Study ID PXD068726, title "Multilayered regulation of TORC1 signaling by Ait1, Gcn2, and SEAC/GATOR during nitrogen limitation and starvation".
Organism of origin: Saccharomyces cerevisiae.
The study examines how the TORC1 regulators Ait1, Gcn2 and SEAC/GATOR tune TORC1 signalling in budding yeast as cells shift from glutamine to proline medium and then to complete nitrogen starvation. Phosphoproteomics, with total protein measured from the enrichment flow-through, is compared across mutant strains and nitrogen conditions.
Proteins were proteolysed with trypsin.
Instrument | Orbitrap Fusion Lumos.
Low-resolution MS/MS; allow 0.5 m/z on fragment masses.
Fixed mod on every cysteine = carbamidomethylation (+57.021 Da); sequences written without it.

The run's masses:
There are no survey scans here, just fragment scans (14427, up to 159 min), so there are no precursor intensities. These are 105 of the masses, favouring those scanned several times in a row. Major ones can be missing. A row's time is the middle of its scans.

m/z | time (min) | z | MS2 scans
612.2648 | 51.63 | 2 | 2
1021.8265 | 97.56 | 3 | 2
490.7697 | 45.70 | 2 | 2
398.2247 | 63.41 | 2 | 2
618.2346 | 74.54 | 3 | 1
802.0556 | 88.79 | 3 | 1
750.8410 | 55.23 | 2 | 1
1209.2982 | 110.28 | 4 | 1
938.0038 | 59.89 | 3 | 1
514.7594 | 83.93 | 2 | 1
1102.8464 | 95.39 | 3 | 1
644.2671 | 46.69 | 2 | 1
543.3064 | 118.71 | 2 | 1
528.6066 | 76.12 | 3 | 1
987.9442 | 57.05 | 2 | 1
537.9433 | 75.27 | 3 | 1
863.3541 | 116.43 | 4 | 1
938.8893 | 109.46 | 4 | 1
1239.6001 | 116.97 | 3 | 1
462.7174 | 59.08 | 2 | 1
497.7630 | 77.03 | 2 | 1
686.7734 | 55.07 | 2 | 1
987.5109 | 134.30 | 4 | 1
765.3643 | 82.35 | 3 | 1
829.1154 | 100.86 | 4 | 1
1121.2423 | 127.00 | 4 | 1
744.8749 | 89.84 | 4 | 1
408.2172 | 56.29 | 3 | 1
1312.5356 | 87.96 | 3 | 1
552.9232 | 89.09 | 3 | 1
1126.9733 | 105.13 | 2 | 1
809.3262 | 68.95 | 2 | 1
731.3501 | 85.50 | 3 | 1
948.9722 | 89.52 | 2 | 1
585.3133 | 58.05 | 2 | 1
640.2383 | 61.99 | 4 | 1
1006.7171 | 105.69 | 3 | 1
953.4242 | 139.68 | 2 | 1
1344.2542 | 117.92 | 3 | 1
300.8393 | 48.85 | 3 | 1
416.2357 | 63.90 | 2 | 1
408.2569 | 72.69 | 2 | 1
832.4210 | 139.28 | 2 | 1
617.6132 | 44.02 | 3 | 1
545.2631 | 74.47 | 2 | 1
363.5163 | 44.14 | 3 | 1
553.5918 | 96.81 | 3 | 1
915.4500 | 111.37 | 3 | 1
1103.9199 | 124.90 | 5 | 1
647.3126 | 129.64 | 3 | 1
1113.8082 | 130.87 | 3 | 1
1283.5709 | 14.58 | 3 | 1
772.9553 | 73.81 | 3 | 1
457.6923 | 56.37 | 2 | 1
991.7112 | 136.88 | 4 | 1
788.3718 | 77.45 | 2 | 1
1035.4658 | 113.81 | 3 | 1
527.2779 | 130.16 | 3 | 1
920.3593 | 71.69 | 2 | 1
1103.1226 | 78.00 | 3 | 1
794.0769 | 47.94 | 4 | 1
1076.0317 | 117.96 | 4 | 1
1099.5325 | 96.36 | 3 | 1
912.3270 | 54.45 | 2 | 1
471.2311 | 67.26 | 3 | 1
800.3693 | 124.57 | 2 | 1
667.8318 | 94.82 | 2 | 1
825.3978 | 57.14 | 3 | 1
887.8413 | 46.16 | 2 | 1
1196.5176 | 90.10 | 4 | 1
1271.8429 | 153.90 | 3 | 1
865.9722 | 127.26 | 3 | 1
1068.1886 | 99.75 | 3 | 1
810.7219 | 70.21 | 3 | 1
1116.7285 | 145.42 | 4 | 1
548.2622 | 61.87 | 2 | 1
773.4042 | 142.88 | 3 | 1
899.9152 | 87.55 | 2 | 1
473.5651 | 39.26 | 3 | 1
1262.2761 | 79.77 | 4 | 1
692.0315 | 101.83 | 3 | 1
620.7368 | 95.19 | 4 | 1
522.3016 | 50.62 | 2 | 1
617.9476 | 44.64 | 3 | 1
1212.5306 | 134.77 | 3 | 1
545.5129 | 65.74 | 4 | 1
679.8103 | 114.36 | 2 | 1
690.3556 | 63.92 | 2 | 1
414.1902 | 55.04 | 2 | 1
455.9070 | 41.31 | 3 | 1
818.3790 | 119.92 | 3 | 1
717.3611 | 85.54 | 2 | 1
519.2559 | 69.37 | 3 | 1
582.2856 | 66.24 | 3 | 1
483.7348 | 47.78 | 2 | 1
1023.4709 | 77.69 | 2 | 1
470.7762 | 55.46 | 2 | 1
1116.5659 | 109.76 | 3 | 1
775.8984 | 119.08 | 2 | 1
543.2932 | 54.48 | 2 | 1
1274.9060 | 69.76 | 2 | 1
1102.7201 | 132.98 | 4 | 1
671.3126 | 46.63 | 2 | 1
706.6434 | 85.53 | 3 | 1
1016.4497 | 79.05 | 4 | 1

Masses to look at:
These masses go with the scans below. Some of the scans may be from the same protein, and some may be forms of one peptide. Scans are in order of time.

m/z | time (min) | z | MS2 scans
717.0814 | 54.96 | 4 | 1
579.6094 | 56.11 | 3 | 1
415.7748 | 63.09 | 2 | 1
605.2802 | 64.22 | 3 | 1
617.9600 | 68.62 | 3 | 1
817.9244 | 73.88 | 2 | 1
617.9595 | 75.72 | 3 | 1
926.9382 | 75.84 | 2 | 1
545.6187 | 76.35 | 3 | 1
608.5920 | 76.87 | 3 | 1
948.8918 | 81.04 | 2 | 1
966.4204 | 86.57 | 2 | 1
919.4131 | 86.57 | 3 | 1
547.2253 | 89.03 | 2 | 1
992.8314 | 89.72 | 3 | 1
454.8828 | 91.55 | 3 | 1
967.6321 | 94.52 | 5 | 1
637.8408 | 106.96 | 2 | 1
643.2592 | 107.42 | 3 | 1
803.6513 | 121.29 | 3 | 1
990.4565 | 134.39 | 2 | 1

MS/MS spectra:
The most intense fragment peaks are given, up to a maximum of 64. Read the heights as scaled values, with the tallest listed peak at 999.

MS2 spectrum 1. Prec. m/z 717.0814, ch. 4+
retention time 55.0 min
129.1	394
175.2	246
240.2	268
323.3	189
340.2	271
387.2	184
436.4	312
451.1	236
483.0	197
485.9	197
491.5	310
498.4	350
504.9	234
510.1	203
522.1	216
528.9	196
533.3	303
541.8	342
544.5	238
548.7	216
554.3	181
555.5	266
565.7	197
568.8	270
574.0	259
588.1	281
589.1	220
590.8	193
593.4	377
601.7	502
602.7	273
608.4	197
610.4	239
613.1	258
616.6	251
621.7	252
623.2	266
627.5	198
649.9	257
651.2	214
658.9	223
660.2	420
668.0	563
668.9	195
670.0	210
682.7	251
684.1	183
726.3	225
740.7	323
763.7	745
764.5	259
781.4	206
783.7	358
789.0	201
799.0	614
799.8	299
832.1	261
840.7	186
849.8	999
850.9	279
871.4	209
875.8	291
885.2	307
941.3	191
Assignment: KEEQQNNQATAGEHDASITRS[+79.9663]SLDR (0.30); else KEEQQNNQATAGEHDAS[+79.9663]ITRSSLDR (0.25); else KEEQQNNQATAGEHDASITRSS[+79.9663]LDR (0.25); else KEEQQNNQATAGEHDASIT[+79.9663]RSSLDR (0.15)
The peaks do not settle the modification site.
From: Serine/threonine-protein kinase YPK1 (YPK1, P12688)
Fragment assignments (first sequence):
y14-H3PO4(2+) 763.7
y15-H3PO4(2+) 799.0
y13(2+) or b14(2+) 783.7
b7(2+) 436.4
y17-H3PO4(2+) 885.2
b2-H2O 240.2
y17(3+) 623.2
y1 175.2
b7 871.4
b15(2+) 840.7
b3 387.2

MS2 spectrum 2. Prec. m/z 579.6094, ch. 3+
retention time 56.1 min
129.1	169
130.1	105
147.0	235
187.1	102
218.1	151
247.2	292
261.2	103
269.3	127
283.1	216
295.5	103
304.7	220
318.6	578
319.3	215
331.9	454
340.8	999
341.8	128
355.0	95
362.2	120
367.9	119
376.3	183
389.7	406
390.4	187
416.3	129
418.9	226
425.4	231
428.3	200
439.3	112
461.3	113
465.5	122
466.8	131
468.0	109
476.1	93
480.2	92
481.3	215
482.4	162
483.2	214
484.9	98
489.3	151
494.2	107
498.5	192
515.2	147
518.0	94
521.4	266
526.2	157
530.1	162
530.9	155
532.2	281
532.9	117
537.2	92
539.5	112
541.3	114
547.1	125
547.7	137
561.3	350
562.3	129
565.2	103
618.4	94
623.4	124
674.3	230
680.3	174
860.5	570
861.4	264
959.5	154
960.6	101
Assignment: RS[+79.9663]TTHDVGEISNNVK (0.45); else RST[+79.9663]THDVGEISNNVK (0.25); else RSTT[+79.9663]HDVGEISNNVK (0.25)
The peaks do not settle the modification site.
From: Myosin tail region-interacting protein MTI1 (BBC1, P47068)
Fragment assignments (first sequence):
b6-H3PO4(2+) 340.8
y8 860.5
b6(2+) 389.7
y5 561.3
b9(2+) 532.2
y8 13C 861.4
y1 147.0
y6 674.3
b8-H3PO4(2+) 418.9
b9-H3PO4(2+) 483.2
b7-H3PO4(2+) 390.4
b6-H3PO4 or b12-H2O(2+) 680.3
a1 or y1-H2O 129.1
b4 526.2
y9 959.5
y5 13C 562.3
p-H3PO4(3+) 547.1
b11-H2O(2+) 623.4
b7(2+) 439.3
b5-H3PO4 565.2
y9 13C 960.6
y9(2+) 480.2

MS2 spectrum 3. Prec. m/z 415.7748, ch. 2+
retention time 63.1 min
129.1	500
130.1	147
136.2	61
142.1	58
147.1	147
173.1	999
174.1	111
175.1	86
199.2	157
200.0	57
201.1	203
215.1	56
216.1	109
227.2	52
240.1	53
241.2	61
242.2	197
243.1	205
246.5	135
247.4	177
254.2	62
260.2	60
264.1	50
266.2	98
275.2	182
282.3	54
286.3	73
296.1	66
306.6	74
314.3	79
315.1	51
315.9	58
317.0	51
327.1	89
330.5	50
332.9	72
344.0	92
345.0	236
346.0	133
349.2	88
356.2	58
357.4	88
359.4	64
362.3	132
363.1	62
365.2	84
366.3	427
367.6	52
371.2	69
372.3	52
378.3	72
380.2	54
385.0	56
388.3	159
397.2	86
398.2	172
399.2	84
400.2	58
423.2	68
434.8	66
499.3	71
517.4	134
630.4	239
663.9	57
Assignment: SLLELKK (0.85); else SLIKELK (0.05)
Different peptides fit this precursor.
From: Glutamate--tRNA ligase, cytoplasmic (GUS1, P46655)
Fragment assignments (first sequence):
a2 173.1
y1-H2O 129.1
y5 630.4
b2 201.1
y2 275.2
y3 388.3
y1 147.1
y4 517.4
b3 314.3
y4-H2O 499.3

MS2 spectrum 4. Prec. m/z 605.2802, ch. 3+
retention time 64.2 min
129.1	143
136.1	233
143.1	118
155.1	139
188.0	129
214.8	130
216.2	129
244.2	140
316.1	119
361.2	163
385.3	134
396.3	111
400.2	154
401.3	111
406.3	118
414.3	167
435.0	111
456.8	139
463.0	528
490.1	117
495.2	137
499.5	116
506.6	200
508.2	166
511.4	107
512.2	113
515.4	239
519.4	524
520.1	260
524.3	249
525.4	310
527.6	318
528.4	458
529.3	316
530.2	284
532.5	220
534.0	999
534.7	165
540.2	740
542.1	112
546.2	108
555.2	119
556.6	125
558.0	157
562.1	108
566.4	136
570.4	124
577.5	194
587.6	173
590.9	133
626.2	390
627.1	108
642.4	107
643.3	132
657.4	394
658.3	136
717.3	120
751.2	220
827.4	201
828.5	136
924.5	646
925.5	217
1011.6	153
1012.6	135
Assignment: NTS[+79.9663]YQESPGLQERPK (0.60); else NTSY[+79.9663]QESPGLQERPK (0.15); else NTSYQES[+79.9663]PGLQERPK (0.15); else NT[+79.9663]SYQESPGLQERPK (0.05)
The peaks do not settle the modification site.
From: Chaotic nuclear migration protein 67 (CNM67, P53865)
Fragment assignments (first sequence):
y13(3+) 534.0
y8 924.5
y8(2+) 463.0
y5 657.4
immonium Y 136.1
y8 13C 925.5
y7 827.4
y9(2+) 506.6
y7(2+) 414.3
y3 400.2
y9 1011.6
y1-H2O 129.1
y2 244.2
y5 13C 658.3
y7 13C 828.5
b11(2+) 643.3
b2 216.2
a2 188.0
b4 546.2
y4-H2O 511.4

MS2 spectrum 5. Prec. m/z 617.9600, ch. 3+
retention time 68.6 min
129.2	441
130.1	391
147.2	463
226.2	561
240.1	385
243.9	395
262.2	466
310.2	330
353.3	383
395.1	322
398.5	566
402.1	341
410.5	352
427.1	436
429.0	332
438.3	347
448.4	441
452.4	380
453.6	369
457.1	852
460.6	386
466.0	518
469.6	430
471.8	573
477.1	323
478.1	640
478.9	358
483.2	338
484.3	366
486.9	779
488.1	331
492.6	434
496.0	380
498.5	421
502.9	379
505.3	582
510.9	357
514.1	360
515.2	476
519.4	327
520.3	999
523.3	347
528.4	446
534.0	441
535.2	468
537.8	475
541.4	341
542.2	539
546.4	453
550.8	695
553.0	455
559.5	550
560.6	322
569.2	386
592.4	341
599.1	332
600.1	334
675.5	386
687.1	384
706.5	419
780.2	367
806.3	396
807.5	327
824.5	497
Assignment: IGGTHSGLTPQSSISS[+79.9663]DK (0.35); else IGGTHSGLTPQSSIS[+79.9663]SDK (0.25); else IGGTHSGLTPQSS[+79.9663]ISSDK (0.15); else IGGTHSGLTPQS[+79.9663]SISSDK (0.15)
The peaks do not settle the modification site.
From: Uncharacterized protein YMR196W (YMR196W, Q04336)
Fragment assignments (first sequence):
b9 824.5
y2 262.2
y1 147.2
y1-H2O 129.2

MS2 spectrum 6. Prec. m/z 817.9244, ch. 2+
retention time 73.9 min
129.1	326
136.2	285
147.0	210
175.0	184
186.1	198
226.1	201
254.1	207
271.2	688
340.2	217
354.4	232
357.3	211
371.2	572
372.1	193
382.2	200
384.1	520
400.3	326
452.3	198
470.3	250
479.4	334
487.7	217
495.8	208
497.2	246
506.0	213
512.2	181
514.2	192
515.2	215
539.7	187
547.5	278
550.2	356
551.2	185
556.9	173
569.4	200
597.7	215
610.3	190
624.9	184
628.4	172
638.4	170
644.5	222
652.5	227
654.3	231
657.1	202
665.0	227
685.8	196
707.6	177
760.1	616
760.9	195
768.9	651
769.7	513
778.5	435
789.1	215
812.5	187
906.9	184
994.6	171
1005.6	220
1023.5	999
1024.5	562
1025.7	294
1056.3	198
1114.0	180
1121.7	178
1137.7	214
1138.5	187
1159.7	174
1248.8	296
Assignment: KGTINPSNSS[+79.9663]VVPVR (0.80); else KGTINPSNS[+79.9663]SVVPVR (0.20)
The peaks do not settle the modification site.
From: Serine/threonine-protein kinase YPK1 (YPK1, P12688)
Fragment assignments (first sequence):
y10-H3PO4 1023.5
p-H3PO4(2+) 768.9
y3 371.2
y9 1024.5
b4 400.3
y9 13C 1025.7
y4 470.3
b5-NH3 497.2
y11-H3PO4 1137.7
b4-H2O 382.2
y5 569.4
y4-H2O 452.3
b2 186.1
y3 13C 372.1
b5 514.2
b8 812.5
y11-H3PO4 13C 1138.5
y1 175.0
y10 1121.7
y6-H3PO4 638.4

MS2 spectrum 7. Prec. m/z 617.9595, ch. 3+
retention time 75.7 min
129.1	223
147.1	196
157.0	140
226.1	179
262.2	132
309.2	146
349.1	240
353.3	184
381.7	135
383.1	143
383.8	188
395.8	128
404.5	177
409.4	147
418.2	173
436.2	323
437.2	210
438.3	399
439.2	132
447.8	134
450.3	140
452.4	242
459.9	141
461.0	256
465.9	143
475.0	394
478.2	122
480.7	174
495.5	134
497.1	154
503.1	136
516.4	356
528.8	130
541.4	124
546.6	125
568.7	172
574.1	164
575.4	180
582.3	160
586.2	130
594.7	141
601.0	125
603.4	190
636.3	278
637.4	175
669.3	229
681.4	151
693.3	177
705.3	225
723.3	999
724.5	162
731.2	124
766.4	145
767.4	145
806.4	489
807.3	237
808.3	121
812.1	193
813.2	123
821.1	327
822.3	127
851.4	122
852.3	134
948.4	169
Assignment: IGGTHSGLT[+79.9663]PQSSISSDK (0.40); else IGGTHS[+79.9663]GLTPQSSISSDK (0.35); else IGGT[+79.9663]HSGLTPQSSISSDK (0.20)
The peaks do not settle the modification site.
From: Uncharacterized protein YMR196W (YMR196W, Q04336)
Fragment assignments (first sequence):
y7 or b8 723.3
b9-H3PO4 806.4
y9(2+) 475.0
b11-H3PO4(2+) or y10-H3PO4(2+) 516.4
y17-H3PO4(2+) 821.1
y4 436.2
y6 636.3
b10-H3PO4(2+) 452.4
y3 349.1
b9-H3PO4 13C 807.3
b8-H2O or y7-H2O 705.3
y1-H2O 129.1
y1 147.1
b13-H3PO4(2+) 603.4
y4-H2O 418.2
y9 948.4
a7 582.3
y2 262.2
y8 851.4

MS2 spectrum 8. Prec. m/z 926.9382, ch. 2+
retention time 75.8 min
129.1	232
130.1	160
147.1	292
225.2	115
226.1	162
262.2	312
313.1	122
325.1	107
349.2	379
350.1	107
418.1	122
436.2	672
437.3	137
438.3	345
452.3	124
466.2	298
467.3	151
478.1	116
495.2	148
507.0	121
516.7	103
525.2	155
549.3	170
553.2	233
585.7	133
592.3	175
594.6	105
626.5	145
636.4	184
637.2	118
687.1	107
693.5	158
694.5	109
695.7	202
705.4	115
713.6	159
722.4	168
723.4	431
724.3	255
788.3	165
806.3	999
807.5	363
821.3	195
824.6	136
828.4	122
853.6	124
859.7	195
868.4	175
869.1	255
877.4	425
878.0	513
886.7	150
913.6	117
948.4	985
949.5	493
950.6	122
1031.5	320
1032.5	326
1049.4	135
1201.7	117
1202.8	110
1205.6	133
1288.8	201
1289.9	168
Assignment: IGGTHS[+79.9663]GLTPQSSISSDK via the M+1 peak (0.55); else IGGTHSGLTPQS[+79.9663]SISSDK via the M+1 peak (0.20); else IGGTHSGLT[+79.9663]PQSSISSDK via the M+1 peak (0.15)
The peaks do not settle the modification site.
From: Uncharacterized protein YMR196W (YMR196W, Q04336)
Fragment assignments (first sequence):
b9-H3PO4 806.3
y9 948.4
y4 436.2
y9 13C 949.5
y7 723.4
p-H3PO4(2+) 877.4
y3 349.2
b9-H3PO4 13C 807.5
a5 438.3
y10-NH3 1032.5
b11-H3PO4 1031.5
y2 262.2
b5 466.2
y1 147.1
y7 13C 724.3
y1-H2O 129.1
y6 636.4
b7-H3PO4 592.3
y5 549.3
y14-H3PO4(2+) 713.6
y10(2+) 525.2
y4 13C 437.3
y10 1049.4
b13-H3PO4 1205.6
b10-H3PO4(2+) 452.3
b17(2+) 853.6
b8-H3PO4 705.4
y3 13C 350.1

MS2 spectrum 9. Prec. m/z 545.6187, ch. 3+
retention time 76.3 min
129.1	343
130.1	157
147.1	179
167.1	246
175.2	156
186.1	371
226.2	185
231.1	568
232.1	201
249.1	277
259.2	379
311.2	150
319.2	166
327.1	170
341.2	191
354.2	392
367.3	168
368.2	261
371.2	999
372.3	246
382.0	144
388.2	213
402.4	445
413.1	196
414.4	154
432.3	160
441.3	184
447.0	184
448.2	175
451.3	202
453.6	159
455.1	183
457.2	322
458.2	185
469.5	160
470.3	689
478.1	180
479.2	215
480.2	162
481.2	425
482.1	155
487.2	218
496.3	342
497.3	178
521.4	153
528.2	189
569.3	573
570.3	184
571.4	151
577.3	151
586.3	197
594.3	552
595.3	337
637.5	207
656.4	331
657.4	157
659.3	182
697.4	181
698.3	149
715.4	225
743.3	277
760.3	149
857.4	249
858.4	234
Assignment: KGT[+79.9663]INPSNSSVVPVR (0.98)
From: Serine/threonine-protein kinase YPK1 (YPK1, P12688)
Fragment assignments:
y3 371.2
y4 470.3
y5 569.3
b5 594.3
b9-H2O(2+) 481.2
y3-NH3 354.2
b2 186.1
b5-H3PO4 496.3
y6 656.4
y7 743.3
y8 857.4
b9-H3PO4(2+) 441.3
y5 13C 570.3
y6 13C 657.4
y1 175.2
y10(2+) 521.4
b7-H2O 760.3

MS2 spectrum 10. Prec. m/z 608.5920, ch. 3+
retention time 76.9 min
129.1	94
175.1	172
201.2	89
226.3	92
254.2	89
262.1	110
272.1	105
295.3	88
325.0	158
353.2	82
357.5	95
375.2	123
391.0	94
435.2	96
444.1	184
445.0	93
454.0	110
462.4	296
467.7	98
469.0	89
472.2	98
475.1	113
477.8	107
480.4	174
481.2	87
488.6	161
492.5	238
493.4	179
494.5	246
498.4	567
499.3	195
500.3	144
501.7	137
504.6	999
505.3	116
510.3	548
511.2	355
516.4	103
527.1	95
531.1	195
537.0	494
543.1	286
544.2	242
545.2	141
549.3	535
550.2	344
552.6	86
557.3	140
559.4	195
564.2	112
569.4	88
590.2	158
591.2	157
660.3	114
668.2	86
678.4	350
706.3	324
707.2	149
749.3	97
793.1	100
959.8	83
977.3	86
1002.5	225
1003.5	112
Assignment: RDGYDVSS[+79.9663]DAESSISR (0.80); else RDGYDVS[+79.9663]SDAESSISR (0.20)
The peaks do not settle the modification site.
From: Glycerol 3-phosphate/dihydroxyacetone phosphate dual substrate-specific sn-1 acyltransferase (GPT2, A7A027)
Fragment assignments (first sequence):
y5 549.3
y6 678.4
b6 706.3
y4 462.4
y1 175.1
b5-NH3 590.2
b6 13C 707.2
y3 375.2
y2 262.1
b2 272.1
y9(2+) 516.4
y7 749.3
a1 129.1
b2-H2O 254.2

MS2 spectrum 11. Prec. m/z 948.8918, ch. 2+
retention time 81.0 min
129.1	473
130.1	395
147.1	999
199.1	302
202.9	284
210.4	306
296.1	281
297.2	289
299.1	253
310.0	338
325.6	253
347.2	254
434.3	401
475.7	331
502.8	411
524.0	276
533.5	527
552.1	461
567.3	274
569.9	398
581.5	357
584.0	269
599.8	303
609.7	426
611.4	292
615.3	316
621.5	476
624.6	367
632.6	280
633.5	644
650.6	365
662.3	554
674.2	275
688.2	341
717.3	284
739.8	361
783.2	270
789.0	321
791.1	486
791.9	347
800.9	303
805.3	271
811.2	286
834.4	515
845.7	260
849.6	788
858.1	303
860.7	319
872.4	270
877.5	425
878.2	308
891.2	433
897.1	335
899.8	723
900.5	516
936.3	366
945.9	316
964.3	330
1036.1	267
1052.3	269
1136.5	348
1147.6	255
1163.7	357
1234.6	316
Assignment: TPDS[+79.9663]DHDDVGDEVSSIK via the M+1 peak (0.55); else T[+79.9663]PDSDHDDVGDEVSSIK via the M+1 peak (0.45)
The peaks do not settle the modification site.
From: 1-phosphatidylinositol 3-phosphate 5-kinase FAB1 (FAB1, P34756)
Fragment assignments (first sequence):
y1 147.1
y15(2+) 849.6
p-H3PO4(2+) 899.8
b12-H3PO4(2+) 633.5
y6 662.3
y5 533.5
y8 834.4
y1-H2O 129.1
y4 434.3
y11 1163.7
b11-H3PO4 1136.5
b9-H3PO4 964.3
b11 1234.6
b2 199.1
b3-H2O 296.1
y3 347.2

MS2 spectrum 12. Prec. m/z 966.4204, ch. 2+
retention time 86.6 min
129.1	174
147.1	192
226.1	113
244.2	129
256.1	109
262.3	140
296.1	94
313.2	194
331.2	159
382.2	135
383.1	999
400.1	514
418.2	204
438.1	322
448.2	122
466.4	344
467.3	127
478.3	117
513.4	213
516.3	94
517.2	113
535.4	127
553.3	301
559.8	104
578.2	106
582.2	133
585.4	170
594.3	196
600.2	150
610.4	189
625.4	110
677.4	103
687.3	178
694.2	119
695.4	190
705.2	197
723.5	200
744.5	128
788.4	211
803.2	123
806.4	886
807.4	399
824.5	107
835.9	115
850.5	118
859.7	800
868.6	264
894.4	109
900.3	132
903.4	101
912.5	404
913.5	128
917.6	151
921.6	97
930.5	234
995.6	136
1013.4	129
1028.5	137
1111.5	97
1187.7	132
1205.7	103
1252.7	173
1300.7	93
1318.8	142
Assignment: IGGTHSGLT[+79.9663]PQSSISS[+79.9663]DK (0.60); else IGGTHSGLT[+79.9663]PQSSIS[+79.9663]SDK (0.20); else IGGTHSGLTPQS[+79.9663]SISS[+79.9663]DK (0.10)
The peaks do not settle the modification site.
From: Uncharacterized protein YMR196W (YMR196W, Q04336)
Fragment assignments (first sequence):
b9-H3PO4 806.4
b9-H3PO4 13C 807.4
b5 466.4
b6 553.3
y9-H3PO4 930.5
y4-H3PO4 418.2
b8 723.5
y1 147.1
a8 695.4
b7 610.4
y1-H2O 129.1
y3-H3PO4 331.2
p-H3PO4(2+) 917.6
b14-H3PO4 1318.8
y2 262.3
y9 1028.5
y2-H2O 244.2
b5 13C 467.3
b6-H2O 535.4
y7 803.2
b5-H2O 448.2
b13-H3PO4 1205.7
b10-H3PO4 903.4
y10-H3PO4 or b11-H2O 1111.5
y4 516.3

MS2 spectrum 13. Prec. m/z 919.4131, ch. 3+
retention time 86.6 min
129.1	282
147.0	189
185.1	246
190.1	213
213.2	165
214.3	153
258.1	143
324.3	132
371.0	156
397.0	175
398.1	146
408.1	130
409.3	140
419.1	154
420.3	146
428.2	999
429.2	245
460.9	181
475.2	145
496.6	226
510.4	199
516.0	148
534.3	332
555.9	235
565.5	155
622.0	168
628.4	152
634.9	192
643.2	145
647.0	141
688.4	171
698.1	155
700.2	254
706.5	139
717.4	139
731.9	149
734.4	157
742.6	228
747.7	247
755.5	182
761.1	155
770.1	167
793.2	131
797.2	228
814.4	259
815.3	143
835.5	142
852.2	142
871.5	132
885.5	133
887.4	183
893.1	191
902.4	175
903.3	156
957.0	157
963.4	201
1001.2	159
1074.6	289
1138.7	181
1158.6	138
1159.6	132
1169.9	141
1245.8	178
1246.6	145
Assignment: KHS[+79.9663]MVEQAFQIGNNESENVNSGEK (0.80); else KHSMVEQAFQIGNNES[+79.9663]ENVNSGEK (0.05)
The peaks do not settle the modification site.
From: Myosin tail region-interacting protein MTI1 (BBC1, P47068)
Fragment assignments (first sequence):
b11-H3PO4(3+) 428.2
y5 534.3
y1-H2O 129.1
b14(3+) 555.9
y9 963.4
y1 147.0
b7(2+) 460.9
b9 1138.7
b7-H2O 902.4
y2-H2O 258.1

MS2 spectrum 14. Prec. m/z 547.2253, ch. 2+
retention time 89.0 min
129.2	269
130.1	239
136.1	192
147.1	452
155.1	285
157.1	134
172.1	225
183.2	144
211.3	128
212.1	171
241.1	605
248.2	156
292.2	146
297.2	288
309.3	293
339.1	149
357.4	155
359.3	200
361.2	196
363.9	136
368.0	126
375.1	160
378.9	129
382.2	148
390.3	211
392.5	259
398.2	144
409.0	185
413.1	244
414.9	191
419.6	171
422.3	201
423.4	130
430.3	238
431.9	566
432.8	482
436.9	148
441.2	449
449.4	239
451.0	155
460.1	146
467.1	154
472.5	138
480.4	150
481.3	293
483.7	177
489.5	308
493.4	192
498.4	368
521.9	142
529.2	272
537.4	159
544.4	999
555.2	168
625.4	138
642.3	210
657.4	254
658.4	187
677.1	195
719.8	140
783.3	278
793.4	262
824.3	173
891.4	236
Assignment: NGS[+79.9663]INS[+79.9663]LTK (0.99)
From: Myosin tail region-interacting protein MTI1 (BBC1, P47068)
Fragment assignments:
y5-H3PO4 544.4
b3-H3PO4 241.1
y1 147.1
y8-H3PO4(2+) 441.2
p-H3PO4(2+) 498.4
b2-NH3 155.1
y1-H2O 129.2
y6-H3PO4 657.4
y4-H3PO4 430.3
b2 172.1
y5 642.3
y3 361.2
y7-H3PO4 824.3
y2 248.2
b3 339.1

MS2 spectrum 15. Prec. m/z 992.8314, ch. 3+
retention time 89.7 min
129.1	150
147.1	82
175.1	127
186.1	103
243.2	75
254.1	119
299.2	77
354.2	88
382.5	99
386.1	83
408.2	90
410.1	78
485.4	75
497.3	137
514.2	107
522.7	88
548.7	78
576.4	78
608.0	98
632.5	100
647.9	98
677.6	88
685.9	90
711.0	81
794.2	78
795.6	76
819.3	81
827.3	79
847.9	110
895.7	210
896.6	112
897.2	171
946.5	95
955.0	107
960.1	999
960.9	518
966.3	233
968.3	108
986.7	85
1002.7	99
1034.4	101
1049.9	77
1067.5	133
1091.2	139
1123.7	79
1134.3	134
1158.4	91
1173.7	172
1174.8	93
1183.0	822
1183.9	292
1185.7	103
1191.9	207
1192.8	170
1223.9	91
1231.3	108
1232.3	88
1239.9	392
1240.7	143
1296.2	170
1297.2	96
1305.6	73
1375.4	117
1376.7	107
Assignment: KGTINPSNSSVVPVRVS[+79.9663]YDASSSTSTVR via the M+1 peak (0.75); else KGTINPSNSSVVPVRVSYDASSSTS[+79.9663]TVR via the M+1 peak (0.05); else KGTINPSNSSVVPVRVSYDASSS[+79.9663]TSTVR via the M+1 peak (0.05)
The peaks do not settle the modification site.
From: Serine/threonine-protein kinase YPK1 (YPK1, P12688)
Fragment assignments (first sequence):
p-H3PO4(3+) 960.1
y23-H3PO4(2+) or y22(2+) 1183.0
y24-H3PO4(2+) 1239.9
y9 895.7
y11 1173.7
b5-NH3 497.3
y22-H3PO4(2+) 1134.3
y1 175.1
y27-H3PO4(2+) 1375.4
y15(2+) or y16-H3PO4(2+) 847.9
b2 186.1
y6-H2O or b13-H2O(2+) 632.5
b4-H2O 382.5
y11 13C 1174.8
b23-H3PO4(2+) 1158.4
b8-NH3 795.6

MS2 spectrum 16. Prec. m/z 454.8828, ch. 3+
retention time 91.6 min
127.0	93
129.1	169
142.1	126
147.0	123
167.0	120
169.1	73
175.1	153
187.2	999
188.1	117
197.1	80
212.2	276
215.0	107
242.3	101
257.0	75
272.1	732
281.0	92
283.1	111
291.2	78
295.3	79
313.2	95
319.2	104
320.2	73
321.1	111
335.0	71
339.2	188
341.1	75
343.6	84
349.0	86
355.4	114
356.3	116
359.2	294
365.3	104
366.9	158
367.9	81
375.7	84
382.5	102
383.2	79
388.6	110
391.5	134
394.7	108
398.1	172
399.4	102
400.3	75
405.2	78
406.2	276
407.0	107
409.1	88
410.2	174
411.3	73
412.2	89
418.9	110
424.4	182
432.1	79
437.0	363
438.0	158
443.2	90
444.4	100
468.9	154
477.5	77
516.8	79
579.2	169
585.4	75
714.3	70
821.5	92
Assignment: DVPNFIHST[+79.9663]PR (0.70); else DVPNFIHS[+79.9663]TPR (0.25)
The peaks do not settle the modification site.
From: Chaotic nuclear migration protein 67 (CNM67, P53865)
Fragment assignments (first sequence):
a2 187.2
y2 272.1
y5(2+) 339.2
y1 175.1
b2 215.0
b7(2+) 412.2
b4-NH3 409.1
b6(2+) 343.6
b2-H2O 197.1
y8-H3PO4(2+) 477.5

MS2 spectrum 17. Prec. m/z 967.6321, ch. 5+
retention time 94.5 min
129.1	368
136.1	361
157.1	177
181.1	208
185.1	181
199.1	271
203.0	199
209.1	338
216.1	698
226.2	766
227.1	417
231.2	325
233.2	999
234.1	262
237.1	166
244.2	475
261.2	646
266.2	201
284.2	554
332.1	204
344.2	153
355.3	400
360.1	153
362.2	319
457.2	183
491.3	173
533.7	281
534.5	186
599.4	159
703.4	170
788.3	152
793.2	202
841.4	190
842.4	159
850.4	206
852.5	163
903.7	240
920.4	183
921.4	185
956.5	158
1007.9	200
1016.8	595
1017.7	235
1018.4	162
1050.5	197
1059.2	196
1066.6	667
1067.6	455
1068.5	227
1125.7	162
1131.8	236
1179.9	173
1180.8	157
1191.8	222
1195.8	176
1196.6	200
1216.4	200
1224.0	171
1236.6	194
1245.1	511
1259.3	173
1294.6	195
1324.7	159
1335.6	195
Assignment: NEPYTETEEAEENEKTEPKPEFT[+79.9663]PETEHNEEPQMELLAHK (0.50); else NEPYT[+79.9663]ETEEAEENEKTEPKPEFTPETEHNEEPQMELLAHK (0.15); else NEPYTET[+79.9663]EEAEENEKTEPKPEFTPETEHNEEPQMELLAHK (0.10); else NEPYTETEEAEENEKT[+79.9663]EPKPEFTPETEHNEEPQMELLAHK (0.10)
The peaks do not settle the modification site.
From: Myosin tail region-interacting protein MTI1 (BBC1, P47068)
Fragment assignments (first sequence):
b2-H2O 226.2
a2 216.1
y9 1066.6
y17(2+) 1016.8
y2 284.2
y20(2+) 1245.1
b2 244.2
y9 13C 1067.6
y3 355.3
y1-H2O 129.1
immonium Y 136.1
y15(2+) 903.7
y2-H2O 266.2
y7 841.4
y10 1195.8
y11 1324.7

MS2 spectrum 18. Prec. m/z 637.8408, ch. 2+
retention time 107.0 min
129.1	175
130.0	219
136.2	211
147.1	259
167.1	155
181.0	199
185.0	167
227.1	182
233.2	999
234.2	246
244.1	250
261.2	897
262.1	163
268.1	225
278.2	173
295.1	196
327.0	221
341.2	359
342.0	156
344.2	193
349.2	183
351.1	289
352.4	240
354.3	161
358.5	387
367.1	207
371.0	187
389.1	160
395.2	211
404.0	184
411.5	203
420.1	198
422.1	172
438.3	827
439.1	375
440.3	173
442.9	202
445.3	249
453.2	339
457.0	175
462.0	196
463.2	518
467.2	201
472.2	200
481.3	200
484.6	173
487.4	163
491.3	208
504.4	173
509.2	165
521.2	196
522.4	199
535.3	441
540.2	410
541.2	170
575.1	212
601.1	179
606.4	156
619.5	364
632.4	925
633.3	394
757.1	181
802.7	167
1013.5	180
Assignment: LFIS[+79.9663]TPPPPPK via the M+1 peak (0.55); else LFIST[+79.9663]PPPPPK via the M+1 peak (0.45)
The peaks do not settle the modification site.
From: 1-phosphatidylinositol 3-phosphate 5-kinase FAB1 (FAB1, P34756)
Fragment assignments (first sequence):
a2 233.2
y6 632.4
b2 261.2
y4 438.3
y5 535.3
y6 13C 633.3
y3 341.2
y1 147.1
y2 244.1
y5(2+) 268.1
y1-NH3 130.0
y2-NH3 227.1
y9 1013.5
y1-H2O 129.1
b4 541.2

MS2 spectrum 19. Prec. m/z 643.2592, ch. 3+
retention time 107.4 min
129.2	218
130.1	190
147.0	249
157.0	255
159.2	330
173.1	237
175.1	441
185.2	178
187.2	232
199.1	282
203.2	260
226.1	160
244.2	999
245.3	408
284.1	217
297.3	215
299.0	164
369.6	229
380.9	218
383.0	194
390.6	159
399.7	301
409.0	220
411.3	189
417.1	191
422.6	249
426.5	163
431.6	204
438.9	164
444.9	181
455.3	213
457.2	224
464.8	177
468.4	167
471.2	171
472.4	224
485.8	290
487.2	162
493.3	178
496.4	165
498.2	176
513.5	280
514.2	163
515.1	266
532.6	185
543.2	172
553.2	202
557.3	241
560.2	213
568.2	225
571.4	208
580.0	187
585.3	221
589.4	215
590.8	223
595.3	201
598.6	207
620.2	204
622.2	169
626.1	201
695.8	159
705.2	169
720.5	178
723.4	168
Assignment: no confident match

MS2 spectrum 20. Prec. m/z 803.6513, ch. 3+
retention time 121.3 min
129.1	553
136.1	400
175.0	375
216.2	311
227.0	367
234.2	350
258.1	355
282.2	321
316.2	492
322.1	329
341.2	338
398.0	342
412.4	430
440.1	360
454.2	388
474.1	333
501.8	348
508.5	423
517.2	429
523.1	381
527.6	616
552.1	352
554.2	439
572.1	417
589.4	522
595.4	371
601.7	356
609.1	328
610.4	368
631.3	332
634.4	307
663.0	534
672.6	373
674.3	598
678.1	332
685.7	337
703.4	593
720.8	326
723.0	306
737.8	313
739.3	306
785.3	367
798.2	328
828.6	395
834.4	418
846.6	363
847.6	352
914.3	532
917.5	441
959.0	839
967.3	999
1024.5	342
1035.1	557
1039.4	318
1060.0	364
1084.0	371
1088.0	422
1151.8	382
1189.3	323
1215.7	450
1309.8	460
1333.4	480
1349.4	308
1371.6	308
Assignment: no confident match

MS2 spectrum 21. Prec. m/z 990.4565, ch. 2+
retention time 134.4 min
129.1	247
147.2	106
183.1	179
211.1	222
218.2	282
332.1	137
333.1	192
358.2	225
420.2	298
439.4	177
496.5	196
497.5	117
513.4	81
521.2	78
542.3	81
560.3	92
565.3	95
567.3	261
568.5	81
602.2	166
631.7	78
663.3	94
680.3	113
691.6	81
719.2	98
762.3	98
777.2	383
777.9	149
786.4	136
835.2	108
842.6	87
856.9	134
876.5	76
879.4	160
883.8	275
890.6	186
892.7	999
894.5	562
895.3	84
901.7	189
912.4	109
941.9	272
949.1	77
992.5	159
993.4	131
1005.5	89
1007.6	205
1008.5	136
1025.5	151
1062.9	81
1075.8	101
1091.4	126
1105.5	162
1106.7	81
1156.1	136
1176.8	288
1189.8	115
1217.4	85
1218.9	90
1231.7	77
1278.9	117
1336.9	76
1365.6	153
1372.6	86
Assignment: VNS[+79.9663]RGS[+79.9663]LTDIPIFSDAK (0.95)
From: Glycerol 3-phosphate/dihydroxyacetone phosphate dual substrate-specific sn-1 acyltransferase (GPT2, A7A027)
Fragment assignments:
y7 777.2
y4 420.2
y2 218.2
y15(2+) 883.8
y5 567.3
y1-H2O 129.1
y3 333.1
b8-H3PO4(2+) or b4-H3PO4 439.4
b10-H3PO4 1105.5
b9-H3PO4 992.5
y6 680.3
y1 147.2
b6-H3PO4 663.3
y9 1005.5

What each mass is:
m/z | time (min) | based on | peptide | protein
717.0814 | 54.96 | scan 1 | KEEQQNNQATAGEHDASITRS[+79.9663]SLDR (site uncertain) | YPK1
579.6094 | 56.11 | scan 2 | RS[+79.9663]TTHDVGEISNNVK (site uncertain) | BBC1
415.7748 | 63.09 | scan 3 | SLLELKK | GUS1
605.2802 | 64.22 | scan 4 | NTS[+79.9663]YQESPGLQERPK (site uncertain) | CNM67
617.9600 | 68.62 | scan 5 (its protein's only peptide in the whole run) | IGGTHSGLTPQSSISS[+79.9663]DK (site uncertain) | YMR196W (rests on one peptide)
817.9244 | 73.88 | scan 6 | KGTINPSNSS[+79.9663]VVPVR (site uncertain) | YPK1
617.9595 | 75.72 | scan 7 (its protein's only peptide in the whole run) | IGGTHSGLT[+79.9663]PQSSISSDK (site uncertain) | YMR196W (rests on one peptide)
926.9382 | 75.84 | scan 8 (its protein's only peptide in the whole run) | IGGTHS[+79.9663]GLTPQSSISSDK via the M+1 peak (site uncertain) | YMR196W (rests on one peptide)
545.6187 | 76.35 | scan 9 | KGT[+79.9663]INPSNSSVVPVR | YPK1
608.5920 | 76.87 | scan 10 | RDGYDVSS[+79.9663]DAESSISR (site uncertain) | GPT2
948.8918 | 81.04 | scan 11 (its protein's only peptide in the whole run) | TPDS[+79.9663]DHDDVGDEVSSIK via the M+1 peak (site uncertain) | FAB1 (rests on one peptide)
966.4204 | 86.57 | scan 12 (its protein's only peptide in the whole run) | IGGTHSGLT[+79.9663]PQSSISS[+79.9663]DK (site uncertain) | YMR196W (rests on one peptide)
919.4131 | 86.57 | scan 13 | KHS[+79.9663]MVEQAFQIGNNESENVNSGEK (site uncertain) | BBC1
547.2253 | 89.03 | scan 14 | NGS[+79.9663]INS[+79.9663]LTK | BBC1
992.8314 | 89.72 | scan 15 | KGTINPSNSSVVPVRVS[+79.9663]YDASSSTSTVR via the M+1 peak (site uncertain) | YPK1
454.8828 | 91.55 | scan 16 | DVPNFIHST[+79.9663]PR (site uncertain) | CNM67
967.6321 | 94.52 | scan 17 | NEPYTETEEAEENEKTEPKPEFT[+79.9663]PETEHNEEPQMELLAHK (site uncertain) | BBC1
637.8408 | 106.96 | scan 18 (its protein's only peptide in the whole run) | LFIS[+79.9663]TPPPPPK via the M+1 peak (site uncertain) | FAB1 (rests on one peptide)
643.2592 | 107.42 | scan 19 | unlabelled | -
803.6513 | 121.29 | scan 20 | unlabelled | -
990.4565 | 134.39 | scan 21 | VNS[+79.9663]RGS[+79.9663]LTDIPIFSDAK | GPT2

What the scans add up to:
- Scans 1, 6, 9 and 15: 3 peptides of Serine/threonine-protein kinase YPK1 (YPK1, P12688). These scans cover residues 30-82 of its 680 residues.
- Scans 2, 13, 14 and 17: 4 peptides of Myosin tail region-interacting protein MTI1 (BBC1, P47068). These scans cover residues 300-339, 563-586, 629-637 and 892-906 of its 1157 residues.
- Scans 4 and 16: 2 peptides of Chaotic nuclear migration protein 67 (CNM67, P53865). These scans cover residues 83-97 and 113-123 of its 581 residues.
- Scans 10 and 21: 2 peptides of Glycerol 3-phosphate/dihydroxyacetone phosphate dual substrate-specific sn-1 acyltransferase (GPT2, A7A027). These scans cover residues 625-640 and 666-682 of its 743 residues.
- Scans 11 and 18: 2 peptides of 1-phosphatidylinositol 3-phosphate 5-kinase FAB1 (FAB1, P34756). These scans cover residues 183-199 and 388-398 of its 2278 residues.